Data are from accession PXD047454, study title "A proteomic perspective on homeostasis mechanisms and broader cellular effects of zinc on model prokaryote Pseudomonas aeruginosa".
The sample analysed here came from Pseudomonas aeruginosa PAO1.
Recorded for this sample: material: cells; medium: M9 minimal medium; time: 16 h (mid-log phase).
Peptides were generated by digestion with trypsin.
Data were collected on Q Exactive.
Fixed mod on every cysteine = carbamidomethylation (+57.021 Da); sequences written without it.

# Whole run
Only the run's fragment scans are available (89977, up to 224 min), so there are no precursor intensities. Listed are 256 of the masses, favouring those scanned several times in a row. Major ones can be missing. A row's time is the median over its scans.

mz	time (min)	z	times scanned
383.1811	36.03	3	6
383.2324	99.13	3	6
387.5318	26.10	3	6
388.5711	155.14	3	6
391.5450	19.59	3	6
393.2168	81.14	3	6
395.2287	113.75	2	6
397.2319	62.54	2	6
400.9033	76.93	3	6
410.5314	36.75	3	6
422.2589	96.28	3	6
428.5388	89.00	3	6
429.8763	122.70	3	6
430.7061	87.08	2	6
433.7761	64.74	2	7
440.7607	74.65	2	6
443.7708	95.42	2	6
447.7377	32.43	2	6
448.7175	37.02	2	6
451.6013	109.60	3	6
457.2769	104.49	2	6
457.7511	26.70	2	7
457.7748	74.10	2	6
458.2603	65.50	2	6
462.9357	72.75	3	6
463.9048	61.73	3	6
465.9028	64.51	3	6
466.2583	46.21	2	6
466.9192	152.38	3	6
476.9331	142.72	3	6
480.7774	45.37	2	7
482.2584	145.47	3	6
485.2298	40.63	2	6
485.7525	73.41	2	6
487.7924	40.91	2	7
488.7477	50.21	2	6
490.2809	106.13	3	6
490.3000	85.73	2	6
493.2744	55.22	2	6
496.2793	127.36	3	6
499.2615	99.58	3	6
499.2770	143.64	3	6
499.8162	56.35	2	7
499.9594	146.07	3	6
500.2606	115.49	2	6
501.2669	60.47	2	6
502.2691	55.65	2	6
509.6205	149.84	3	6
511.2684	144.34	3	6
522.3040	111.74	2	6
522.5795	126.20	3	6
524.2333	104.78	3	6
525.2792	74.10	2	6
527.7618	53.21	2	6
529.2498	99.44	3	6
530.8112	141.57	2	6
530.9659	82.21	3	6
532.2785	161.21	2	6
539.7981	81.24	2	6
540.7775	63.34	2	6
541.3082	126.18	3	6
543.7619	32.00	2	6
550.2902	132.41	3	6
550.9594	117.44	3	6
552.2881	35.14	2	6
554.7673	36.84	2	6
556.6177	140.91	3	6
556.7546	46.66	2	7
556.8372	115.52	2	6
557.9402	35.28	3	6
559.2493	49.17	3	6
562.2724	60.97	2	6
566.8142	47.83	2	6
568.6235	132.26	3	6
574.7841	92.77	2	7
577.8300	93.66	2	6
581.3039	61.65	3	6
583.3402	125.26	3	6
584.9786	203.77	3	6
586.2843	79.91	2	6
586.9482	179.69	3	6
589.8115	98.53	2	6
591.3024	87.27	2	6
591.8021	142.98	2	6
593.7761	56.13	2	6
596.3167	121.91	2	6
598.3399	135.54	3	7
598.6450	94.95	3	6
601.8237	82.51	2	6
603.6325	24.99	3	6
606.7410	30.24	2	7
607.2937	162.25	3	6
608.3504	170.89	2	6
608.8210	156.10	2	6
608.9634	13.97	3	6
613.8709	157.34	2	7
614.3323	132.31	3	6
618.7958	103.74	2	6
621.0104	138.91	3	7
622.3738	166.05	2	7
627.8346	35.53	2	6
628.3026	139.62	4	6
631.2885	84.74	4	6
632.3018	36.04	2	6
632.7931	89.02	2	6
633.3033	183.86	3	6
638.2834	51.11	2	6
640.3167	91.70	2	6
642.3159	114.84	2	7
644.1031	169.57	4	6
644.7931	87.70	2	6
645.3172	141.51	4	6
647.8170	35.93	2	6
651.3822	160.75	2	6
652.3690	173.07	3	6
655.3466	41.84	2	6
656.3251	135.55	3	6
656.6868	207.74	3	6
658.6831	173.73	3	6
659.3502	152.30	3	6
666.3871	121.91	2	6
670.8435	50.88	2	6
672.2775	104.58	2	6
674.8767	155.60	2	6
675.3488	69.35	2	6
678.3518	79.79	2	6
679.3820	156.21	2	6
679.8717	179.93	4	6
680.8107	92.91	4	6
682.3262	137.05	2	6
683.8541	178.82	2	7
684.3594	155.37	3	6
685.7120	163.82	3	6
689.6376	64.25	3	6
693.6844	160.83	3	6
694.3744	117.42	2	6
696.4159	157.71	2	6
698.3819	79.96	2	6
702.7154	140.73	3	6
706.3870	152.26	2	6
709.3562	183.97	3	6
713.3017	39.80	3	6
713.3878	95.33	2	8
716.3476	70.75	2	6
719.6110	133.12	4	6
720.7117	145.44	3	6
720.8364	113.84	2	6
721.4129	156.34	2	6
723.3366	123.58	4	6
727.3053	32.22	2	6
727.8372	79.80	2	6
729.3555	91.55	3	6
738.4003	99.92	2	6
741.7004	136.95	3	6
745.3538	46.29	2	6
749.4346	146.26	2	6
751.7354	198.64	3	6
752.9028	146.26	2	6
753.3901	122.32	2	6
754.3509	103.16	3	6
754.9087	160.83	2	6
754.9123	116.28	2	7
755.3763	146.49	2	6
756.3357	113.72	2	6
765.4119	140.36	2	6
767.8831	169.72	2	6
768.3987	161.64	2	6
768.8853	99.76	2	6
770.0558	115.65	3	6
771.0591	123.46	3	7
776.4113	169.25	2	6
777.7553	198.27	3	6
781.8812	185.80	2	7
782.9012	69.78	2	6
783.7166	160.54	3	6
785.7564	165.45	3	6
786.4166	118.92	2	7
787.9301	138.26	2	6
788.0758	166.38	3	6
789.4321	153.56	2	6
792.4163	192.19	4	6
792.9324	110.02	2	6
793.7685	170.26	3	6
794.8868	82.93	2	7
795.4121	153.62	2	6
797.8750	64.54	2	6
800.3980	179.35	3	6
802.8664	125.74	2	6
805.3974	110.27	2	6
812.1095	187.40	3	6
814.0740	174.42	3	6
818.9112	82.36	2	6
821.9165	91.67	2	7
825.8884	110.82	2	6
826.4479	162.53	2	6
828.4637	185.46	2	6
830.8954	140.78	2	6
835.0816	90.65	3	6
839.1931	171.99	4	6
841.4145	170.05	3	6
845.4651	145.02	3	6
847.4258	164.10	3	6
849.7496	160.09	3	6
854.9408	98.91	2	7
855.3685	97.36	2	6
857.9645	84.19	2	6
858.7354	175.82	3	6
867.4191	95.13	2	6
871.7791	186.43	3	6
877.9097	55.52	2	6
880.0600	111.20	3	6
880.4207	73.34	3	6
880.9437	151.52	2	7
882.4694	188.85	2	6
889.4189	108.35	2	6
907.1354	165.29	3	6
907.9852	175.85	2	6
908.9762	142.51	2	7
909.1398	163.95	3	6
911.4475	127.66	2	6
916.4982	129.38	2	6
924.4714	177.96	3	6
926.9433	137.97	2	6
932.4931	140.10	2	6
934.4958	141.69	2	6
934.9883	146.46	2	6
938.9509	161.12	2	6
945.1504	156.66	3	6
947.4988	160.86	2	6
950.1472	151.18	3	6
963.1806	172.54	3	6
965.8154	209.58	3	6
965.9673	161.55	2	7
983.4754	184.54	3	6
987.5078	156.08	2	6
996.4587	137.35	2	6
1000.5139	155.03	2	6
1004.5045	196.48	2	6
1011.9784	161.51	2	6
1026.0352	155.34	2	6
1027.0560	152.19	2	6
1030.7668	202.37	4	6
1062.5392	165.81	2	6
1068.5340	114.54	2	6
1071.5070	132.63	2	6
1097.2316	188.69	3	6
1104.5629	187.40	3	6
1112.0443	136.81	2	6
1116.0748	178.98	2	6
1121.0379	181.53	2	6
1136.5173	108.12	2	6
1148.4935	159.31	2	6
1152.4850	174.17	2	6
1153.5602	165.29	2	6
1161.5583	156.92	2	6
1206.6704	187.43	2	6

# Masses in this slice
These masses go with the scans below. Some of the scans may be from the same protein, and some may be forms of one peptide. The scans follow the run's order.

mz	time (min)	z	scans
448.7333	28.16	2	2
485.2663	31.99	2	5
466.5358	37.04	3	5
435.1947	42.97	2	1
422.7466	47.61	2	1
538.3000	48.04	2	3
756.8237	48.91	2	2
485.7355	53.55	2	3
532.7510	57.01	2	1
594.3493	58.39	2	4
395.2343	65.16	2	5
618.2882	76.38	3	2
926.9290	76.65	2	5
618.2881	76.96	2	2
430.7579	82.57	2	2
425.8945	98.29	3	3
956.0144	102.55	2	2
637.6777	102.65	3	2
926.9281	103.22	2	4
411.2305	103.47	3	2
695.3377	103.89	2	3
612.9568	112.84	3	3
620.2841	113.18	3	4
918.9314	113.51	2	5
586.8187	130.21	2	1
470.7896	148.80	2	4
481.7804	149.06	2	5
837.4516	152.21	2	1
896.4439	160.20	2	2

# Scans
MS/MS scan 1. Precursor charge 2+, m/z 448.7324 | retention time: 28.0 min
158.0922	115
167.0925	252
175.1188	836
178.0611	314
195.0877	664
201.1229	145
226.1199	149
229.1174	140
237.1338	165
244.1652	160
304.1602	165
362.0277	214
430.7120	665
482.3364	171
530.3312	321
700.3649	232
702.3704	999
Peak annotations: y(1) +R at 175.1188, y(2) +E at 304.1602, y(4) +LI at 530.3312, y(6) +GD at 702.3704, b(2) +GH at 195.0877, y(1)-NH3 at 158.0922, a(2) at 167.0925, int(DL-CO) at 201.1229, int(DL) at 229.1174
Interpretation: GHGDLIER 99%

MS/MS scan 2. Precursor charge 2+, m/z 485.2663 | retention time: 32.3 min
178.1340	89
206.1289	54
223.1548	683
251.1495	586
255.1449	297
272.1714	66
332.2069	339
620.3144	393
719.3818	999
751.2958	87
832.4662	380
Peak annotations: y(2) +PR at 272.1714, y(5) +YGQ at 620.3144, y(6) +V at 719.3818, y(7) +L at 832.4662, b(2) +HL at 251.1495, y(2)-NH3 at 255.1449, b(3)-H2O at 332.2069, a(2) at 223.1548
Interpretation: HLVYGQPR 99%

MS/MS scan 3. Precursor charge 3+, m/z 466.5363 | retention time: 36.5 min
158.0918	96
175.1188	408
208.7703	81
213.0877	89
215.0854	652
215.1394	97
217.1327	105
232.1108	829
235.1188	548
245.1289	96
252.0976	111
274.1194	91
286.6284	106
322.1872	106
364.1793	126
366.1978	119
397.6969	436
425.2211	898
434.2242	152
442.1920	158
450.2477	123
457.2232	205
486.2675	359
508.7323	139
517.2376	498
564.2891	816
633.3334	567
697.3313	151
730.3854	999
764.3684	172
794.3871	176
Peak annotations: y(1) +R at 175.1188, y(2) +F at 322.1872, y(5) +GQG at 564.2891, y(7) +TE at 794.3871, y(7)²⁺ at 397.6969, y(1)-NH3 at 158.0918
Interpretation: STPGCTTEGQGFR 45%

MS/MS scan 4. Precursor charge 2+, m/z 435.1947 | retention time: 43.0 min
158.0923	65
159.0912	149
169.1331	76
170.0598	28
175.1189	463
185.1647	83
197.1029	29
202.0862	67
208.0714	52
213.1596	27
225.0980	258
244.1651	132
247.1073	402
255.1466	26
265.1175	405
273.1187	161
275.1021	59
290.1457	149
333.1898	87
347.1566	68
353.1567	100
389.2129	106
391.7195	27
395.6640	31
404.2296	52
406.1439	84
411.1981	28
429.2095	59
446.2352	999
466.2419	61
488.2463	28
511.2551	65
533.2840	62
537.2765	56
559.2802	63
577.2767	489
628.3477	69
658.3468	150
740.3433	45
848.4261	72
Peak annotations: y(1) +R at 175.1189, y(2) +D at 290.1457, y(3) +V at 389.2129, y(4) +G at 446.2352, y(5) +M at 577.2767, y(6) +Y at 740.3433, y(1)-NH3 at 158.0923, y(2)-NH3 at 273.1187, y(4)-NH3 at 429.2095, b(2)-H2O at 275.1021, b(3)-H2O at 406.1439, a(2) at 265.1175
Interpretation: EYMGVDR 99%

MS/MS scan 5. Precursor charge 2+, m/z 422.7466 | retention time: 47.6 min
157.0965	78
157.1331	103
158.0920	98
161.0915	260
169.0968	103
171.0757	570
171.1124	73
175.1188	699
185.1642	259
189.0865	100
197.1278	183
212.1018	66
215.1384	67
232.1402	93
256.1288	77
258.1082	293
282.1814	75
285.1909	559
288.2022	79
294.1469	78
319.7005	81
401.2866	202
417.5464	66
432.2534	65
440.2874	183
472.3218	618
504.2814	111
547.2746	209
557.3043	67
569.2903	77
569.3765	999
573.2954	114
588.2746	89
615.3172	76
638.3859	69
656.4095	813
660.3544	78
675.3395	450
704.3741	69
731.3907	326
Peak annotations: y(1) +R at 175.1188, y(2) +I at 288.2022, y(3) +L at 401.2866, y(4) +A at 472.3218, y(5) +P at 569.3765, y(5)²⁺ at 285.1909, y(6) +S at 656.4095, b(2) +ST at 189.0865, y(1)-NH3 at 158.0920, y(6)-H2O²⁺ at 319.7005, b(2)-H2O at 171.0757, b(3)-H2O at 258.1082, a(2) at 161.0915, int(PA) at 169.0968, int(SPA) at 256.1288, int(PAL) at 282.1814
Interpretation: STSPALIR 99%

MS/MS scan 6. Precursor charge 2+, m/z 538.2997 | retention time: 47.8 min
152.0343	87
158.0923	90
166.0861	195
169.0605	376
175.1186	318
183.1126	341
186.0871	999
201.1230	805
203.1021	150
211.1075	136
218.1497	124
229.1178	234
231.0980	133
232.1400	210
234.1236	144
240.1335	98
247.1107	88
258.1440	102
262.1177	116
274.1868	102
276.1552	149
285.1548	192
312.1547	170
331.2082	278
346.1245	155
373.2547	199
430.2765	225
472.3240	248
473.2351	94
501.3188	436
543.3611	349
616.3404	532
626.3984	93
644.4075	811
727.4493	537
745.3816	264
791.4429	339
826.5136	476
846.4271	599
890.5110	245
Peak annotations: y(1) +R at 175.1186, y(2) +V at 274.1868, y(3) +V at 373.2547, y(4) +V at 472.3240, y(5) +A at 543.3611, y(6) +T at 644.4075, y(7) +M[Oxidation] at 791.4429, y(8) +V at 890.5110, b(2) +GQ at 186.0871, b(3) +V at 285.1548, y(6)-H2O at 626.3984, y(7)-CH4SO at 727.4493, y(8)-CH4SO at 826.5136, b(2)-NH3 at 169.0605, a(2) at 158.0923
Interpretation: GQVM[Oxidation]TAVVVR 99%

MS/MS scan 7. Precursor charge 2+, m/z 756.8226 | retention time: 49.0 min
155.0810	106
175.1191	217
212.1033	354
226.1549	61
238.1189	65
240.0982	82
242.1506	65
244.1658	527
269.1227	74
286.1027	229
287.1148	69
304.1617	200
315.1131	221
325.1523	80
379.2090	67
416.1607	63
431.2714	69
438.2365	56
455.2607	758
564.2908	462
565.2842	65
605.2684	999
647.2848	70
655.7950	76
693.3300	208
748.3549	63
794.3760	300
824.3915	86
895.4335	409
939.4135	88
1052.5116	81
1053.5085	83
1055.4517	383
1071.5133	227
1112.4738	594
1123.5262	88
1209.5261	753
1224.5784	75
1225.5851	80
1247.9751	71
Peak annotations: y(1) +R at 175.1191, y(3) +GF at 379.2090, y(5) +GQ at 564.2908, y(6) +E at 693.3300, y(7) +T at 794.3760, y(8) +T at 895.4335, y(9) +C at 1055.4517, y(10) +G at 1112.4738, y(11) +P at 1209.5261, y(11)²⁺ at 605.2684, y(12)²⁺ +T at 655.7950, y(12)-NH3²⁺ at 647.2848, b(3)-H2O at 286.1027, int(PG) at 155.0810, int(PGC) at 315.1131, int(TPGC) at 416.1607
Interpretation: DSTPGCTTEGQGFR 99%
Probable second peptide in the scan: GASATALDYDDQKR [z=2] - y(3) at 431.2714, y(6) at 824.3915, y(7) at 939.4135, y(10) at 1224.5784

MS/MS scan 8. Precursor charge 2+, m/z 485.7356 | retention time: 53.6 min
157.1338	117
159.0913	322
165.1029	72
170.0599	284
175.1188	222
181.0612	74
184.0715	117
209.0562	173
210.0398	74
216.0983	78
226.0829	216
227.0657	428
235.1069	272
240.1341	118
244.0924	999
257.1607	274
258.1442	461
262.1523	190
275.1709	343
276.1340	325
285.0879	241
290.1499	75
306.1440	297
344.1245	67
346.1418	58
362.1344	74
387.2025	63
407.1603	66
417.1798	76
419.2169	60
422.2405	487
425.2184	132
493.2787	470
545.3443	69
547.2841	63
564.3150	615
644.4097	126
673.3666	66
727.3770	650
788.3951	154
Peak annotations: y(2) +QK at 275.1709, y(3) +F at 422.2405, y(4) +A at 493.2787, y(5) +A at 564.3150, y(6) +Y at 727.3770, b(2) +DQ at 244.0924, b(3) +Y at 407.1603, y(2)-H2O at 257.1607, y(2)-NH3 at 258.1442, y(5)-NH3 at 547.2841, b(2)-H2O at 226.0829, b(2)-NH3 at 227.0657, a(2) at 216.0983, int(YA) at 235.1069, int(FQ) at 276.1340, int(AAF) at 290.1499, int(YAA) at 306.1440
Interpretation: DQYAAFQK 99%

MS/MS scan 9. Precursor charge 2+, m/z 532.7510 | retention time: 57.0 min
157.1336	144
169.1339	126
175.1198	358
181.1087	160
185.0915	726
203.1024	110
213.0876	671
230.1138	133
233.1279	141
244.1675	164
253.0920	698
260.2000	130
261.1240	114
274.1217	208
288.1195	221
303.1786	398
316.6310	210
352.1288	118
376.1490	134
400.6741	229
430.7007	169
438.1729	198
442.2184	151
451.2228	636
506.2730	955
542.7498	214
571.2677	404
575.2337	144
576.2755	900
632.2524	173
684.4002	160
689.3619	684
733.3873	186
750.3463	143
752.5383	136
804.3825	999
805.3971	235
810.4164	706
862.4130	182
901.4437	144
Peak annotations: y(1) +R at 175.1198, y(2) +Q at 303.1786, y(5) +GSE at 576.2755, y(6) +L at 689.3619, y(7) +D at 804.3825, y(8) +P at 901.4437, y(8)²⁺ at 451.2228, b(2) +YP at 261.1240, b(3) +D at 376.1490, y(8)-H2O²⁺ at 442.2184, a(2) at 233.1279
Interpretation: YPDLGSEQR 90%

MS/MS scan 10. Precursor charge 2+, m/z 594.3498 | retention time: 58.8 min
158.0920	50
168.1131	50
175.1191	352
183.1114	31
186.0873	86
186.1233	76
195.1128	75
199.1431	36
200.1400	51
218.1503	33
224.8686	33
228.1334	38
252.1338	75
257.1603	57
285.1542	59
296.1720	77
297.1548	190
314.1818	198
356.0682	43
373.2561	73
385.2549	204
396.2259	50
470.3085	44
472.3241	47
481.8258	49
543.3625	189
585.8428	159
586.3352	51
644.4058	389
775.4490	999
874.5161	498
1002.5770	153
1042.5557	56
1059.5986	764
Relative to scan 6, the neutral mass is about 112.10 Da heavier. Shared peaks include scan 6's y(1), y(3), y(4), y(5) and y(6).
Peak annotations: y(1) +R at 175.1191, y(3) +VV at 373.2561, y(4) +V at 472.3241, y(5) +A at 543.3625, y(6) +T at 644.4058, y(7) +M at 775.4490, y(8) +V at 874.5161, y(9) +Q at 1002.5770, y(10) +G at 1059.5986, b(2) +KG at 186.1233, b(3) +Q at 314.1818, y(1)-NH3 at 158.0920, y(2)-NH3 at 257.1603, b(2)-H2O at 168.1131, b(3)-H2O at 296.1720, b(3)-NH3 at 297.1548, b(4)-NH3 at 396.2259, prec-NH3²⁺ at 585.8428, int(GQ) at 186.0873, int(VV) at 199.1431, int(QV-CO) at 200.1400, int(QV) at 228.1334, int(GQV) at 285.1542
Interpretation: KGQVMTAVVVR 99%

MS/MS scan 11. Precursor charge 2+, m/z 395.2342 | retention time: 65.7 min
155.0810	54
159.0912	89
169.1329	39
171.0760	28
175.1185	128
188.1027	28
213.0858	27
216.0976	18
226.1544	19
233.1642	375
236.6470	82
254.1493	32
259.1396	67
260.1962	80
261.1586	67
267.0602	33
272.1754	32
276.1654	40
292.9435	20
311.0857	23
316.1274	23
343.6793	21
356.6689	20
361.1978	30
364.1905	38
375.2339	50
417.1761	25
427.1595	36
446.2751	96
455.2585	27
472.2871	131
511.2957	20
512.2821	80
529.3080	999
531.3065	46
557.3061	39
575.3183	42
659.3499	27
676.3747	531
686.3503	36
Peak annotations: y(1) +R at 175.1185, y(2) +T at 276.1654, y(3) +V at 375.2339, y(4) +P at 472.2871, y(4)²⁺ at 236.6470, y(5) +G at 529.3080, y(6) +F at 676.3747, b(2) +IF at 261.1586, y(2)-NH3 at 259.1396, y(4)-NH3 at 455.2585, y(5)-H2O at 511.2957, y(5)-NH3 at 512.2821, y(6)-NH3 at 659.3499, a(2) at 233.1642, int(GP) at 155.0810, int(GPV) at 254.1493
Interpretation: IFGPVTR 99%

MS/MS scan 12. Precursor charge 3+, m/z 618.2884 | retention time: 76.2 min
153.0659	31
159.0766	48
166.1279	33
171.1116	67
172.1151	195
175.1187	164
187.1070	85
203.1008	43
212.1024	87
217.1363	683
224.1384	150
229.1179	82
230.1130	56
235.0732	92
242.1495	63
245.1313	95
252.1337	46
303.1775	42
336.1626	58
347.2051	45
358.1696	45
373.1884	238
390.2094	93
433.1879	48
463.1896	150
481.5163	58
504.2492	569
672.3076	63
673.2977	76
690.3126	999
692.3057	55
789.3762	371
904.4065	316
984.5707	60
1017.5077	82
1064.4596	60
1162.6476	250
Peak annotations: y(1) +R at 175.1187, y(3) +GA at 303.1775, y(4) +S at 390.2094, y(5) +N at 504.2492, y(7) +AD at 690.3126, y(8) +V at 789.3762, y(9) +D at 904.4065, y(10) +L at 1017.5077, b(2) +MI at 245.1313, b(3) +Q at 373.1884, b(9) at 1064.4596, y(7)-NH3 at 673.2977, b(6)-NH3 at 672.3076, a(2) at 217.1363, int(VA) at 171.1116, int(QT-H2O) at 212.1024, int(LD) at 229.1179, int(QT) at 230.1130, int(SM[Oxidation]) at 235.0732, int(IQ) at 242.1495, int(QTQ) at 358.1696
Interpretation: MIQTQSM[Oxidation]LDVADNSGAR 98%

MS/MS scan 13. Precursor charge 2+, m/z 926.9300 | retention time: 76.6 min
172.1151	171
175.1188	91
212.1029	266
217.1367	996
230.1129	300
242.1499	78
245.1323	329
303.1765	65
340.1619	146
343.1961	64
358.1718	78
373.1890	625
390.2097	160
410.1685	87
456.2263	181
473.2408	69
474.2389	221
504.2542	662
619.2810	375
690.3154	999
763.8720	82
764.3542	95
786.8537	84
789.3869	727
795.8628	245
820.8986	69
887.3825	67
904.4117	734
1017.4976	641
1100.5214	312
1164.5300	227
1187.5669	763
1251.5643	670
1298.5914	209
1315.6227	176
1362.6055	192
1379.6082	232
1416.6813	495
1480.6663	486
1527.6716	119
The same neutral mass as scan 12, at another charge and at about the same time. The peaks in common include scan 12's y(1), y(3), y(4), y(5), y(7), y(8), y(9) and y(10).
Peak annotations: y(1) +R at 175.1188, y(3) +GA at 303.1765, y(4) +S at 390.2097, y(5) +N at 504.2542, y(6) +D at 619.2810, y(7) +A at 690.3154, y(8) +V at 789.3869, y(9) +D at 904.4117, y(10) +L at 1017.4976, y(11) +M[Oxidation] at 1164.5300, y(12) +S at 1251.5643, y(13) +Q at 1379.6082, y(14) +T at 1480.6663, b(2) +MI at 245.1323, b(3) +Q at 373.1890, b(4) +T at 474.2389, y(9)-NH3 at 887.3825, y(12)-CH4SO at 1187.5669, y(13)-CH4SO at 1315.6227, y(13)-NH3 at 1362.6055, y(15)-H2O²⁺ at 795.8628, b(4)-H2O at 456.2263, a(2) at 217.1367, int(QT-H2O) at 212.1029, int(QT) at 230.1129, int(IQ) at 242.1499, int(QTQ-H2O) at 340.1619, int(IQT) at 343.1961, int(QTQ) at 358.1718
Interpretation: MIQTQSM[Oxidation]LDVADNSGAR 99%

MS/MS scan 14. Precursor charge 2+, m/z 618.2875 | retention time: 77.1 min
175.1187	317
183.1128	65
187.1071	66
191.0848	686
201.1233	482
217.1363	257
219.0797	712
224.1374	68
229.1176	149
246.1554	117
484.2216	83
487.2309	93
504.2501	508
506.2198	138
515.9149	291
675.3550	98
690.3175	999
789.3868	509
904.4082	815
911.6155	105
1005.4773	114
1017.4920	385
Compared with scan 12, this peptide measures about 617.28 Da lighter. The peaks in common include that scan's y(1), y(5), y(7), y(8), y(9) and y(10).
Peak annotations: y(1) +R at 175.1187, y(2) +A at 246.1554, y(5) +NSG at 504.2501, y(7) +AD at 690.3175, y(8) +V at 789.3868, y(9) +D at 904.4082, y(10) +L at 1017.4920, b(2) +SM at 219.0797, y(5)-NH3 at 487.2309, a(2) at 191.0848, int(LD-CO) at 201.1233, int(LD) at 229.1176
Interpretation: SMLDVADNSGAR 99%

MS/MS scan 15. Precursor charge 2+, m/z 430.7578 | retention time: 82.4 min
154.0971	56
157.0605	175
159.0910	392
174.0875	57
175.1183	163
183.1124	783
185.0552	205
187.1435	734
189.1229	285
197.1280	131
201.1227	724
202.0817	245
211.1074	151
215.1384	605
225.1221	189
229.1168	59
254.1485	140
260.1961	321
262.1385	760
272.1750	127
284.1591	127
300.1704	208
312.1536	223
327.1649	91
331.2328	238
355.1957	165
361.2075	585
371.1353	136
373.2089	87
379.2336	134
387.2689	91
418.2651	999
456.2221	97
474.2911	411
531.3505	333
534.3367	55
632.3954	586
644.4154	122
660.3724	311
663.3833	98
Peak annotations: y(2) +LK at 260.1961, y(3) +A at 331.2328, y(4) +S at 418.2651, y(5) +L at 531.3505, y(6) +T at 632.3954, b(2) +EV at 229.1168, b(2)-H2O at 211.1074, b(3)-H2O at 312.1536, a(2) at 201.1227, int(TLSA) at 373.2089
Interpretation: EVTLSALK 99%

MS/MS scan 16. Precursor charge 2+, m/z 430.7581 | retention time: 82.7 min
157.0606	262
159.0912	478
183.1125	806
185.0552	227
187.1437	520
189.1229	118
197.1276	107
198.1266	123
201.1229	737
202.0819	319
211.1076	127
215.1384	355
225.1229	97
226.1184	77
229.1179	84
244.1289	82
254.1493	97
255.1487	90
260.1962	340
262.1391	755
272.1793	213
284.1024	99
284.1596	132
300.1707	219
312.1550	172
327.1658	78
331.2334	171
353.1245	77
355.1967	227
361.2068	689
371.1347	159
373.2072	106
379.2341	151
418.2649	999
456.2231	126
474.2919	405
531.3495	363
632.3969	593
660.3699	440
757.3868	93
The same precursor as scan 15 and at about the same time. Recurring here: that scan's b(2), y(2), y(3), y(4), y(5) and y(6).
Peak annotations: y(2) +LK at 260.1962, y(3) +A at 331.2334, y(4) +S at 418.2649, y(5) +L at 531.3495, y(6) +T at 632.3969, b(2) +EV at 229.1179, b(2)-H2O at 211.1076, b(3)-H2O at 312.1550, a(2) at 201.1229, int(TLSA) at 373.2072
Interpretation: EVTLSALK 99%

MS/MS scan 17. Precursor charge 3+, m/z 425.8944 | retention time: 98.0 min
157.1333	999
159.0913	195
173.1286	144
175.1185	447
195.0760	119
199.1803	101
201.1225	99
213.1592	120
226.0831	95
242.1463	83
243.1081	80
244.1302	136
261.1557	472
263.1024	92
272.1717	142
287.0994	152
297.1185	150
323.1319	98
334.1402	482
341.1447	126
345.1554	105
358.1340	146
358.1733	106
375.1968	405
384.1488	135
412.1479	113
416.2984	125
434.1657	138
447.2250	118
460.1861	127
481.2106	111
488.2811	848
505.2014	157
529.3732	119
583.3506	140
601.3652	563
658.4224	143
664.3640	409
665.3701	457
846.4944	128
Peak annotations: y(2) +NK at 261.1557, y(3) +N at 375.1968, y(4) +L at 488.2811, y(5) +L at 601.3652, b(2) +FD at 263.1024, b(4) +GN at 434.1657, b(5) +A at 505.2014, y(2)-NH3 at 244.1302, y(3)-NH3 at 358.1733, int(GNA) at 243.1081, int(DGN) at 287.0994, int(DGNA) at 358.1340
Interpretation: FDGNAAVLLNNK 99%

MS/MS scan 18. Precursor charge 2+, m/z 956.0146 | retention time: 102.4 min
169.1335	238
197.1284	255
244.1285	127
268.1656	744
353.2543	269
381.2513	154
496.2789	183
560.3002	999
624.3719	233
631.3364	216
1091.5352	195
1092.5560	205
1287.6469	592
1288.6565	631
Peak annotations: y(6) at 560.3002, y(7) +A at 631.3364, y(11) at 1091.5352, y(13) +PV at 1287.6469, b(2) +PV at 197.1284, b(3) +A at 268.1656, b(4) +I at 381.2513, b(5) +D at 496.2789, b(6) +K at 624.3719, a(2) at 169.1335, a(4) at 353.2543, int(DK) at 244.1285, y(13) isotope at 1288.6565
Interpretation: PVAIDKPVPDFTAPATSGK 90%

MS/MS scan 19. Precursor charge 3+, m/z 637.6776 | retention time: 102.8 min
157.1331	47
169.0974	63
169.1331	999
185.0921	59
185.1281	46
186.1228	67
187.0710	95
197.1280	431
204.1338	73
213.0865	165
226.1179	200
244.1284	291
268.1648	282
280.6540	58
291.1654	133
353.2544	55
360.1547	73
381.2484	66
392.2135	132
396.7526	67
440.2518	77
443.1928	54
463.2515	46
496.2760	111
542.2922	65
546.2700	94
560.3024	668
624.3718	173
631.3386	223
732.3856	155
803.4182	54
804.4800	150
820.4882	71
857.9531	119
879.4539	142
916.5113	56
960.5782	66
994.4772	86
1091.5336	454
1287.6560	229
Same neutral mass as scan 18, in a different charge state and at about the same time. The peaks in common include scan 18's b(3), b(4), b(5), b(6), y(6), y(7), y(11) and y(13).
Peak annotations: y(2) +GK at 204.1338, y(3) +S at 291.1654, y(4) +T at 392.2135, y(5) +A at 463.2515, y(6) +P at 560.3024, y(6)²⁺ at 280.6540, y(7) +A at 631.3386, y(8) +T at 732.3856, y(9) +F at 879.4539, y(10) +D at 994.4772, y(11) +P at 1091.5336, y(11)²⁺ at 546.2700, y(13) +PV at 1287.6560, y(17)²⁺ at 857.9531, b(2) +PV at 197.1280, b(3) +A at 268.1648, b(4) +I at 381.2484, b(5) +D at 496.2760, b(6) +K at 624.3718, b(8) +PV at 820.4882, y(2)-H2O at 186.1228, y(6)-H2O at 542.2922, a(2) at 169.1331, a(4) at 353.2544, int(AI-CO) at 157.1331, int(AP) at 169.0974, int(PD-CO) at 185.0921, int(AI) at 185.1281, int(PD) at 213.0865, int(DK) at 244.1284, int(PDF) at 360.1547, int(DKPV) at 440.2518
Interpretation: PVAIDKPVPDFTAPATSGK 99%

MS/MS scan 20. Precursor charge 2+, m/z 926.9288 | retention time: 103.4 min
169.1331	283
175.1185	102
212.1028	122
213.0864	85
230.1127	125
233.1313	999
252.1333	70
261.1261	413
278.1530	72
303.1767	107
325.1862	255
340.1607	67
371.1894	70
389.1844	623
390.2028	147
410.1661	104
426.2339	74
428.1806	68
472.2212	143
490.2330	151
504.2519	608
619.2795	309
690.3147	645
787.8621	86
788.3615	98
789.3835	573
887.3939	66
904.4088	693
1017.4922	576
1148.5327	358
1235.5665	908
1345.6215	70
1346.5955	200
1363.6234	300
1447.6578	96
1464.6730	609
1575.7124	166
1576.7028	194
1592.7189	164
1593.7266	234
The same neutral mass as scan 12, at another charge, but 27 min later. A modification may sit on another residue here, which would move the fragments between the two sites. The peaks in common include scan 12's y(1), y(3), y(5), y(7), y(8), y(9) and y(10).
Peak annotations: y(1) +R at 175.1185, y(3) +GA at 303.1767, y(5) +NS at 504.2519, y(6) +D at 619.2795, y(7) +A at 690.3147, y(8) +V at 789.3835, y(9) +D at 904.4088, y(10) +L at 1017.4922, y(11) +M at 1148.5327, y(12) +S at 1235.5665, y(13) +Q at 1363.6234, y(14) +T at 1464.6730, y(15) +Q at 1592.7189, b(2) +M[Oxidation]I at 261.1261, b(3) +Q at 389.1844, b(4) +T at 490.2330, y(13)-H2O at 1345.6215, y(13)-NH3 at 1346.5955, y(15)-NH3 at 1575.7124, y(15)-H2O²⁺ at 787.8621, y(15)-NH3²⁺ at 788.3615, b(3)-CH4SO at 325.1862, b(4)-CH4SO at 426.2339, b(4)-H2O at 472.2212, a(2) at 233.1313, int(QT-H2O) at 212.1028, int(QT) at 230.1127, y(15)-NH3 isotope at 1576.7028, y(15) isotope at 1593.7266
Interpretation: M[Oxidation]IQTQSMLDVADNSGAR 99%

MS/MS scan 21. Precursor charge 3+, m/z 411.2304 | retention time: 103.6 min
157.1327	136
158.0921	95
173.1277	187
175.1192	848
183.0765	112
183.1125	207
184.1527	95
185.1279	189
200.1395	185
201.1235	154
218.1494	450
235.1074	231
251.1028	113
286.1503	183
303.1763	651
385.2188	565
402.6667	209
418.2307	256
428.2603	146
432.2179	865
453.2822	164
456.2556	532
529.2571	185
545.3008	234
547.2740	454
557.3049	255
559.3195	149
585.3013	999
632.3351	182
Peak annotations: y(1) +R at 175.1192, y(2) +Q at 303.1763, y(3) +E at 432.2179, y(4) +L at 545.3008, y(5) +S at 632.3351, b(4) at 453.2822, y(1)-NH3 at 158.0921, y(2)-NH3 at 286.1503, b(8)-H2O²⁺ at 456.2556, int(SL-CO) at 173.1277, int(SL-H2O) at 183.1125, int(SL) at 201.1235, int(FS) at 235.1074
Interpretation: KNPLFSLEQR 99%
Probable second peptide in the scan: RVEAEVEAEAK [z=3] - y(2) at 218.1494, b(3) at 385.2188, y(4) at 418.2307, y(5) at 547.2740, b(5) at 585.3013

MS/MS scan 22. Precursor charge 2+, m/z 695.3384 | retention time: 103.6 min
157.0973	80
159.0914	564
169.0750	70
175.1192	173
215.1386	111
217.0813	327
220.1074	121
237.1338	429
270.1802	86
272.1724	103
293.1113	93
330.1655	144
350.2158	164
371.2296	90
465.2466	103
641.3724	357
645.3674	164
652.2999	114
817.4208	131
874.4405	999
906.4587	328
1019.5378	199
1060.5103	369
Peak annotations: y(1) +R at 175.1192, y(6) at 645.3674, y(8) +GD at 817.4208, y(9) +G at 874.4405, y(10) +W at 1060.5103, b(2) +TD at 217.0813, b(3) +L at 330.1655, W immonium at 159.0914
Interpretation: TDLWGGDSAAIQR 99%

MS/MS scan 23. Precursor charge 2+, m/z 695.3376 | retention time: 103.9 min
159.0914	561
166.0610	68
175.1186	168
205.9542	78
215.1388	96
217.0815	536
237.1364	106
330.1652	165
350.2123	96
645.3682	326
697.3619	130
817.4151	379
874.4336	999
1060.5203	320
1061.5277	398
Same precursor as scan 22 and at about the same time. Shared peaks include that scan's b(2), b(3), y(1), y(6), y(8), y(9) and y(10).
Peak annotations: y(1) +R at 175.1186, y(6) at 645.3682, y(8) +GD at 817.4151, y(9) +G at 874.4336, y(10) +W at 1060.5203, b(2) +TD at 217.0815, b(3) +L at 330.1652, W immonium at 159.0914, y(10) isotope at 1061.5277
Interpretation: TDLWGGDSAAIQR 90%

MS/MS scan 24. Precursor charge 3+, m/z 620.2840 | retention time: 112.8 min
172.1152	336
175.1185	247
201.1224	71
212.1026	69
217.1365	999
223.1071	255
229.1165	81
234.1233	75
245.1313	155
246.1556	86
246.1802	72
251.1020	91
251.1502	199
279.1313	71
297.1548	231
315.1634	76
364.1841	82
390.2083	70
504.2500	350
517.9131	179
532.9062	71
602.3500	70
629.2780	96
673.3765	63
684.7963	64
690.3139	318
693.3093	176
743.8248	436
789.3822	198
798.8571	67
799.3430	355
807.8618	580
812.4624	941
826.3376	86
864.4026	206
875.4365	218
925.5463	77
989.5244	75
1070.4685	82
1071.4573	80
Against scan 13, this peptide measures about 5.98 Da heavier. Shared peaks include that scan's b(2), y(1), y(4), y(5), y(7) and y(8).
Peak annotations: y(1) +R at 175.1185, y(2) +A at 246.1556, y(4) +SG at 390.2083, y(5) +N at 504.2500, y(7) +AD at 690.3139, y(8) +V at 789.3822, y(12)²⁺ at 629.2780, y(13)²⁺ +Q at 693.3093, y(14)²⁺ +T at 743.8248, y(15)²⁺ +Q at 807.8618, y(16)²⁺ +I at 864.4026, b(2) +MI at 245.1313, b(9) at 1070.4685, y(13)-NH3²⁺ at 684.7963, y(15)-H2O²⁺ at 798.8571, y(15)-NH3²⁺ at 799.3430, a(2) at 217.1365, int(LD[Cation:Na]-CO) at 223.1071, int(LD[Cation:Na]) at 251.1020
Interpretation: MIQTQSMLDVADNSGAR with a sodium ion in place of a proton (+21.982 Da); the site is not settled 90%

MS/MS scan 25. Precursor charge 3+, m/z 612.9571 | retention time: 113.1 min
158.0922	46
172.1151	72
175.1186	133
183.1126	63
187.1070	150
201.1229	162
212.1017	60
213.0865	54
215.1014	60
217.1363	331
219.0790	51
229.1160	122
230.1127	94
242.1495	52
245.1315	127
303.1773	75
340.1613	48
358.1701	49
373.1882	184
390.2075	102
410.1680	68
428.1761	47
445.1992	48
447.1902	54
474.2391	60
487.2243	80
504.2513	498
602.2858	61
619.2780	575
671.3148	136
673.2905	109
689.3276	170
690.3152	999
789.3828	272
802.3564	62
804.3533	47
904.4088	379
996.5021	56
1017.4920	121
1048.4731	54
Compared with scan 20, the neutral mass is about 15.99 Da lighter. Recurring here: that scan's y(1), y(3), y(5), y(6), y(7), y(8), y(9) and y(10). Moved by the same mass: scan 20's b(2) to 245.1315, b(3) to 373.1882, b(4) to 474.2391.
Peak annotations: y(1) +R at 175.1186, y(3) +GA at 303.1773, y(4) +S at 390.2075, y(5) +N at 504.2513, y(6) +D at 619.2780, y(7) +A at 690.3152, y(8) +V at 789.3828, y(9) +D at 904.4088, y(10) +L at 1017.4920, b(2) +MI at 245.1315, b(3) +Q at 373.1882, b(4) +T at 474.2391, b(6) +QS at 689.3276, b(9) +MLD at 1048.4731, y(1)-NH3 at 158.0922, y(5)-NH3 at 487.2243, y(7)-NH3 at 673.2905, b(6)-H2O at 671.3148, b(7)-H2O at 802.3564, a(2) at 217.1363, int(DV-CO) at 187.1070, int(LD-CO) at 201.1229, int(QT-H2O) at 212.1017, int(DV) at 215.1014, int(SM) at 219.0790, int(LD) at 229.1160, int(QT) at 230.1127, int(IQ) at 242.1495, int(QTQ-H2O) at 340.1613, int(QTQ) at 358.1701, int(SMLD) at 447.1902
Interpretation: MIQTQSMLDVADNSGAR 99%

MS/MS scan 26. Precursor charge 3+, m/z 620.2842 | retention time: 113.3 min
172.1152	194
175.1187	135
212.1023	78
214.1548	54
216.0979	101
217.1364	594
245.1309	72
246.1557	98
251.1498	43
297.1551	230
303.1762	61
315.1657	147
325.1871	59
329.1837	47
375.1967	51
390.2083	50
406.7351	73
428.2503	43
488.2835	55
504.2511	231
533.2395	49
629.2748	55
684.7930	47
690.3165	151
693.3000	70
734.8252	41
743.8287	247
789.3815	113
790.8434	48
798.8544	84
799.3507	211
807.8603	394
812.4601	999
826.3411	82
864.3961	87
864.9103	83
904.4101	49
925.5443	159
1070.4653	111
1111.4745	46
The same precursor as scan 24. Recurring here: scan 24's y(5), y(7), y(8), y(12)²⁺, y(13)²⁺, y(14)²⁺, y(15)²⁺ and y(16)²⁺.
Peak annotations: y(1) +R at 175.1187, y(2) +A at 246.1557, y(3) +G at 303.1762, y(4) +S at 390.2083, y(5) +N at 504.2511, y(7) +AD at 690.3165, y(8) +V at 789.3815, y(12)²⁺ at 629.2748, y(13)²⁺ +Q at 693.3000, y(14)²⁺ +T at 743.8287, y(15)²⁺ +Q at 807.8603, y(16)²⁺ +I at 864.3961, b(2) +MI at 245.1309, b(9) at 1070.4653, y(13)-NH3²⁺ at 684.7930, y(14)-H2O²⁺ at 734.8252, y(15)-H2O²⁺ at 798.8544, y(15)-NH3²⁺ at 799.3507, a(2) at 217.1364, int(QS) at 216.0979
Interpretation: MIQTQSMLDVADNSGAR, carrying a sodium ion in place of a proton (+21.982 Da) at an undetermined site 90%

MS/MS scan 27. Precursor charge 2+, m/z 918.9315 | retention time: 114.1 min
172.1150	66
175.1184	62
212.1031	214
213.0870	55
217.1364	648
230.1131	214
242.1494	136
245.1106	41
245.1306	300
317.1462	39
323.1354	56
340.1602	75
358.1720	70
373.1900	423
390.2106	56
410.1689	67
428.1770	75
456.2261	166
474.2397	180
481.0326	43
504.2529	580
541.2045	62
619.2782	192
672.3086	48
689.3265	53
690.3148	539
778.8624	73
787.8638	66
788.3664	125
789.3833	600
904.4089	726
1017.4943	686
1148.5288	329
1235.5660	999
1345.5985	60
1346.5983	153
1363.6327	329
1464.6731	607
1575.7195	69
The same neutral mass as scan 25, at another charge. Recurring here: that scan's y(1), y(4), y(5), y(6), y(7), y(8), y(9) and y(10).
Peak annotations: y(1) +R at 175.1184, y(4) +SGA at 390.2106, y(5) +N at 504.2529, y(6) +D at 619.2782, y(7) +A at 690.3148, y(8) +V at 789.3833, y(9) +D at 904.4089, y(10) +L at 1017.4943, y(11) +M at 1148.5288, y(12) +S at 1235.5660, y(13) +Q at 1363.6327, y(14) +T at 1464.6731, b(2) +MI at 245.1306, b(3) +Q at 373.1900, b(4) +T at 474.2397, b(6) +QS at 689.3265, y(13)-NH3 at 1346.5983, y(15)-H2O²⁺ at 787.8638, b(4)-H2O at 456.2261, a(2) at 217.1364, int(QT-H2O) at 212.1031, int(QT) at 230.1131, int(IQ) at 242.1494, int(TQS) at 317.1462, int(QTQ-H2O) at 340.1602, int(QTQ) at 358.1720, y(15)-H2O²⁺ isotope at 788.3664
Interpretation: MIQTQSMLDVADNSGAR 99%

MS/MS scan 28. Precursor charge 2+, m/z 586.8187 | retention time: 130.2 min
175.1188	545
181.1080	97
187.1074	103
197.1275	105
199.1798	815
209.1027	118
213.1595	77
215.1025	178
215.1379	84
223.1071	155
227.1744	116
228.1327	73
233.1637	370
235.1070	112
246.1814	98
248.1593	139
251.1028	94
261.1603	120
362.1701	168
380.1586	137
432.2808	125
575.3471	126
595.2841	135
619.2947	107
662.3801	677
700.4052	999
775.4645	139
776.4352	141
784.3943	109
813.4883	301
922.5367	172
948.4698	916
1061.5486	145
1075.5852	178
Peak annotations: y(1) +R at 175.1188, y(5) at 575.3471, y(6) +S at 662.3801, y(7) +I at 775.4645, y(8) +F at 922.5367, b(2) +YS at 251.1028, b(3)-H2O at 380.1586, a(2) at 223.1071
Interpretation: YSFISSTLVR 99%

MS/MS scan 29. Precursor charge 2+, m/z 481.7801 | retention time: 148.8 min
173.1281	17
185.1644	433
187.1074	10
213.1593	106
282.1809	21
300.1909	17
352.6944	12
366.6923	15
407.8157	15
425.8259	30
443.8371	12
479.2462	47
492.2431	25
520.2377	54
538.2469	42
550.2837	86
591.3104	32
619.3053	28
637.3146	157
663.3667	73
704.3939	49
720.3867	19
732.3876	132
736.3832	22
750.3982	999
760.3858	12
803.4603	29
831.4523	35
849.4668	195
Peak annotations: y(4) at 479.2462, y(5) +A at 550.2837, y(6) +L at 663.3667, y(7) +S at 750.3982, y(8) +V at 849.4668, b(2) +IV at 213.1593, b(3) +S at 300.1909, b(7) at 732.3876, b(8) +V at 831.4523, b(3)-H2O at 282.1809, a(2) at 185.1644, a(7) at 704.3939, a(8) at 803.4603, int(VS) at 187.1074
Interpretation: IVSLAPEVL, carrying a sodium ion in place of a proton (+21.982 Da) at an undetermined site 90%

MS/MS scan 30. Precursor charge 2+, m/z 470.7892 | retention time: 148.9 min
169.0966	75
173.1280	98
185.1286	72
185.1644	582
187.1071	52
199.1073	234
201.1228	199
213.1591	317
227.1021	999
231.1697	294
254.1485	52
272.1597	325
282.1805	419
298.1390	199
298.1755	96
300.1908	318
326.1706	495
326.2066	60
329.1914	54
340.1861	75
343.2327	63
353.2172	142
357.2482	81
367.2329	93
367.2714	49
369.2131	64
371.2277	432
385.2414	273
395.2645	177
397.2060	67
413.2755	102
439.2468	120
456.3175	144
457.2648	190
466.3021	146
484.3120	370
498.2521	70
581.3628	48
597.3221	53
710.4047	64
Against scan 29, the neutral mass is about 21.98 Da lighter. Shared peaks include scan 29's b(2) and b(3). Shifted by that mass: scan 29's b(7) to 710.4047, y(4) to 457.2648.
Peak annotations: y(2) +VL at 231.1697, y(4) +PE at 457.2648, b(2) +IV at 213.1591, b(3) +S at 300.1908, b(4) +L at 413.2755, b(5) +A at 484.3120, b(6) +P at 581.3628, b(7) +E at 710.4047, b(3)-H2O at 282.1805, b(4)-H2O at 395.2645, b(5)-H2O at 466.3021, a(2) at 185.1644, a(5) at 456.3175, int(AP) at 169.0966, int(SL-CO) at 173.1280, int(LA) at 185.1286, int(VS) at 187.1071, int(PE-CO) at 199.1073, int(SL) at 201.1228, int(PE) at 227.1021, int(SLA-H2O) at 254.1485, int(SLA) at 272.1597, int(APE) at 298.1390, int(PEV) at 326.1706, int(SLAP) at 369.2131, int(VSLA) at 371.2277, int(APEV) at 397.2060
Interpretation: IVSLAPEVL 99%

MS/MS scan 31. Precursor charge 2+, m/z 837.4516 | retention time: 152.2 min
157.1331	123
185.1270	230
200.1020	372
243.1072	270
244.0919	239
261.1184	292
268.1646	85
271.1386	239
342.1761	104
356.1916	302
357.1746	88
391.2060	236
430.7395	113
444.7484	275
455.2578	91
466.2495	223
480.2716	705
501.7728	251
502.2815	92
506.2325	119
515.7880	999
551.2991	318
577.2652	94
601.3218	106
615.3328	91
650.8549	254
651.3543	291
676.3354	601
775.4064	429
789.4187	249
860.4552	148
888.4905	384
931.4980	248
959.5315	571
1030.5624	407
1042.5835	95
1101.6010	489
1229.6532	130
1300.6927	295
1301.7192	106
Peak annotations: y(3) +NGA at 261.1184, b(4) at 391.2060, b(7) +VDA at 676.3354, b(8) +V at 775.4064, b(9) +L at 888.4905, b(9)²⁺ at 444.7484, b(10) +A at 959.5315, b(10)²⁺ at 480.2716, b(11) +A at 1030.5624, b(11)²⁺ at 515.7880, b(12) +A at 1101.6010, b(12)²⁺ at 551.2991, b(13) +Q at 1229.6532, b(13)²⁺ at 615.3328, b(14) +A at 1300.6927, b(14)²⁺ at 650.8549, y(3)-H2O at 243.1072, y(3)-NH3 at 244.0919, y(4)-H2O at 356.1916, y(4)-NH3 at 357.1746, int(LA-CO) at 157.1331, int(LA) at 185.1270, int(AQ) at 200.1020, int(AAQ) at 271.1386, int(AAAQ) at 342.1761, int(PGHVD) at 506.2325, b(14)²⁺ isotope at 651.3543
Interpretation: VPGHVDAVLAAAQALNGA 99%

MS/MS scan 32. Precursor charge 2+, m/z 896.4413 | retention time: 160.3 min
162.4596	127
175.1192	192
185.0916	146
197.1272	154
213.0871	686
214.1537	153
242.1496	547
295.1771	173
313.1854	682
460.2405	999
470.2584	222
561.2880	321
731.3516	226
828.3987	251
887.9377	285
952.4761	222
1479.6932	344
Peak annotations: y(4) at 460.2405, y(5) +T at 561.2880, y(8) +MFL at 952.4761, y(13) at 1479.6932, b(2) +QL at 242.1496, b(3) +A at 313.1854, y(13)-H2O²⁺ at 731.3516, b(3)-H2O at 295.1771, a(2) at 214.1537, prec-NH3²⁺ at 887.9377, int(PS) at 185.0916, int(PD) at 213.0871
Interpretation: QLAPDVESMFLTPSEK 90%

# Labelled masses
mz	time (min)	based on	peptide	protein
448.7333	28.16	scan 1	GHGDLIER	coaD
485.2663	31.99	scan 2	HLVYGQPR	Universal stress protein (Q9HZI9)
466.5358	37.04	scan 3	STPGCTTEGQGFR (only a guess)	bcp, if the peptide is right
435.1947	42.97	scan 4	EYMGVDR	bcp
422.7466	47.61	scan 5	STSPALIR	Metallo-beta-lactamase domain-containing protein (Q9I5A8)
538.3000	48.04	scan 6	GQVM[Oxidation]TAVVVR	rplN
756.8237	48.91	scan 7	DSTPGCTTEGQGFR	bcp
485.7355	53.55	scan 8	DQYAAFQK	bcp
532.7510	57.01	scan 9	YPDLGSEQR	Universal stress protein (Q9HZI9)
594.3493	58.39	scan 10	KGQVMTAVVVR	rplN
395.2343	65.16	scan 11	IFGPVTR	rplN
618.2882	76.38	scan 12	MIQTQSM[Oxidation]LDVADNSGAR	rplN
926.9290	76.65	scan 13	MIQTQSM[Oxidation]LDVADNSGAR	rplN
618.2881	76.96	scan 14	SMLDVADNSGAR	rplN
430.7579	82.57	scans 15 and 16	EVTLSALK	bcp
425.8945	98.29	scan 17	FDGNAAVLLNNK	rplN
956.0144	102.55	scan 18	PVAIDKPVPDFTAPATSGK	bcp
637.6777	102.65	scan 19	PVAIDKPVPDFTAPATSGK	bcp
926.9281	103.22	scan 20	M[Oxidation]IQTQSMLDVADNSGAR	rplN
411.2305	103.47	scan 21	KNPLFSLEQR	coaD
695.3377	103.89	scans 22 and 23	TDLWGGDSAAIQR	Metallo-beta-lactamase domain-containing protein (Q9I5A8)
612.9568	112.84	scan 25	MIQTQSMLDVADNSGAR	rplN
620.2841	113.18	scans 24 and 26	MIQTQSMLDVADNSGAR + a sodium ion in place of a proton (+21.982 Da) (site open)	rplN
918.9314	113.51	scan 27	MIQTQSMLDVADNSGAR	rplN
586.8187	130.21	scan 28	YSFISSTLVR	coaD
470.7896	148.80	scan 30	IVSLAPEVL	rplN
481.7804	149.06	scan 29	IVSLAPEVL with a sodium ion in place of a proton (+21.982 Da); the site is not settled	rplN
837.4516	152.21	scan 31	VPGHVDAVLAAAQALNGA	bcp
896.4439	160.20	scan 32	QLAPDVESMFLTPSEK	coaD

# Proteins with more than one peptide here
- Scans 1, 21, 28 and 32: 4 peptides of Phosphopantetheine adenylyltransferase (coaD, Q9I6D1). These scans cover residues 16-23, 41-50 and 107-132 of its 159 residues.
- Scans 2 and 9: 2 peptides of Universal stress protein (PA3017, Q9HZI9). These scans cover residues 77-93 of its 145 residues.
- Scans 4, 7, 8, 15, 16, 18, 19 and 31: 6 peptides of thioredoxin-dependent peroxiredoxin (bcp, Q9I4W5). These scans cover residues 2-28, 40-61, 114-120 and 140-157 of its 157 residues. Scan 3 may belong here too.
- Scans 5, 22 and 23: 2 peptides of Metallo-beta-lactamase domain-containing protein (PA0832, Q9I5A8). These scans cover residues 2-9 and 164-176 of its 213 residues.
- Scans 6, 10, 11, 12, 13, 14, 17, 20, 24, 25, 26, 27, 29 and 30: 7 peptides of Large ribosomal subunit protein uL14 (rplN, Q9HWE5). These scans cover residues 1-17, 54-64, 79-90, 98-104 and 114-122 of its 122 residues.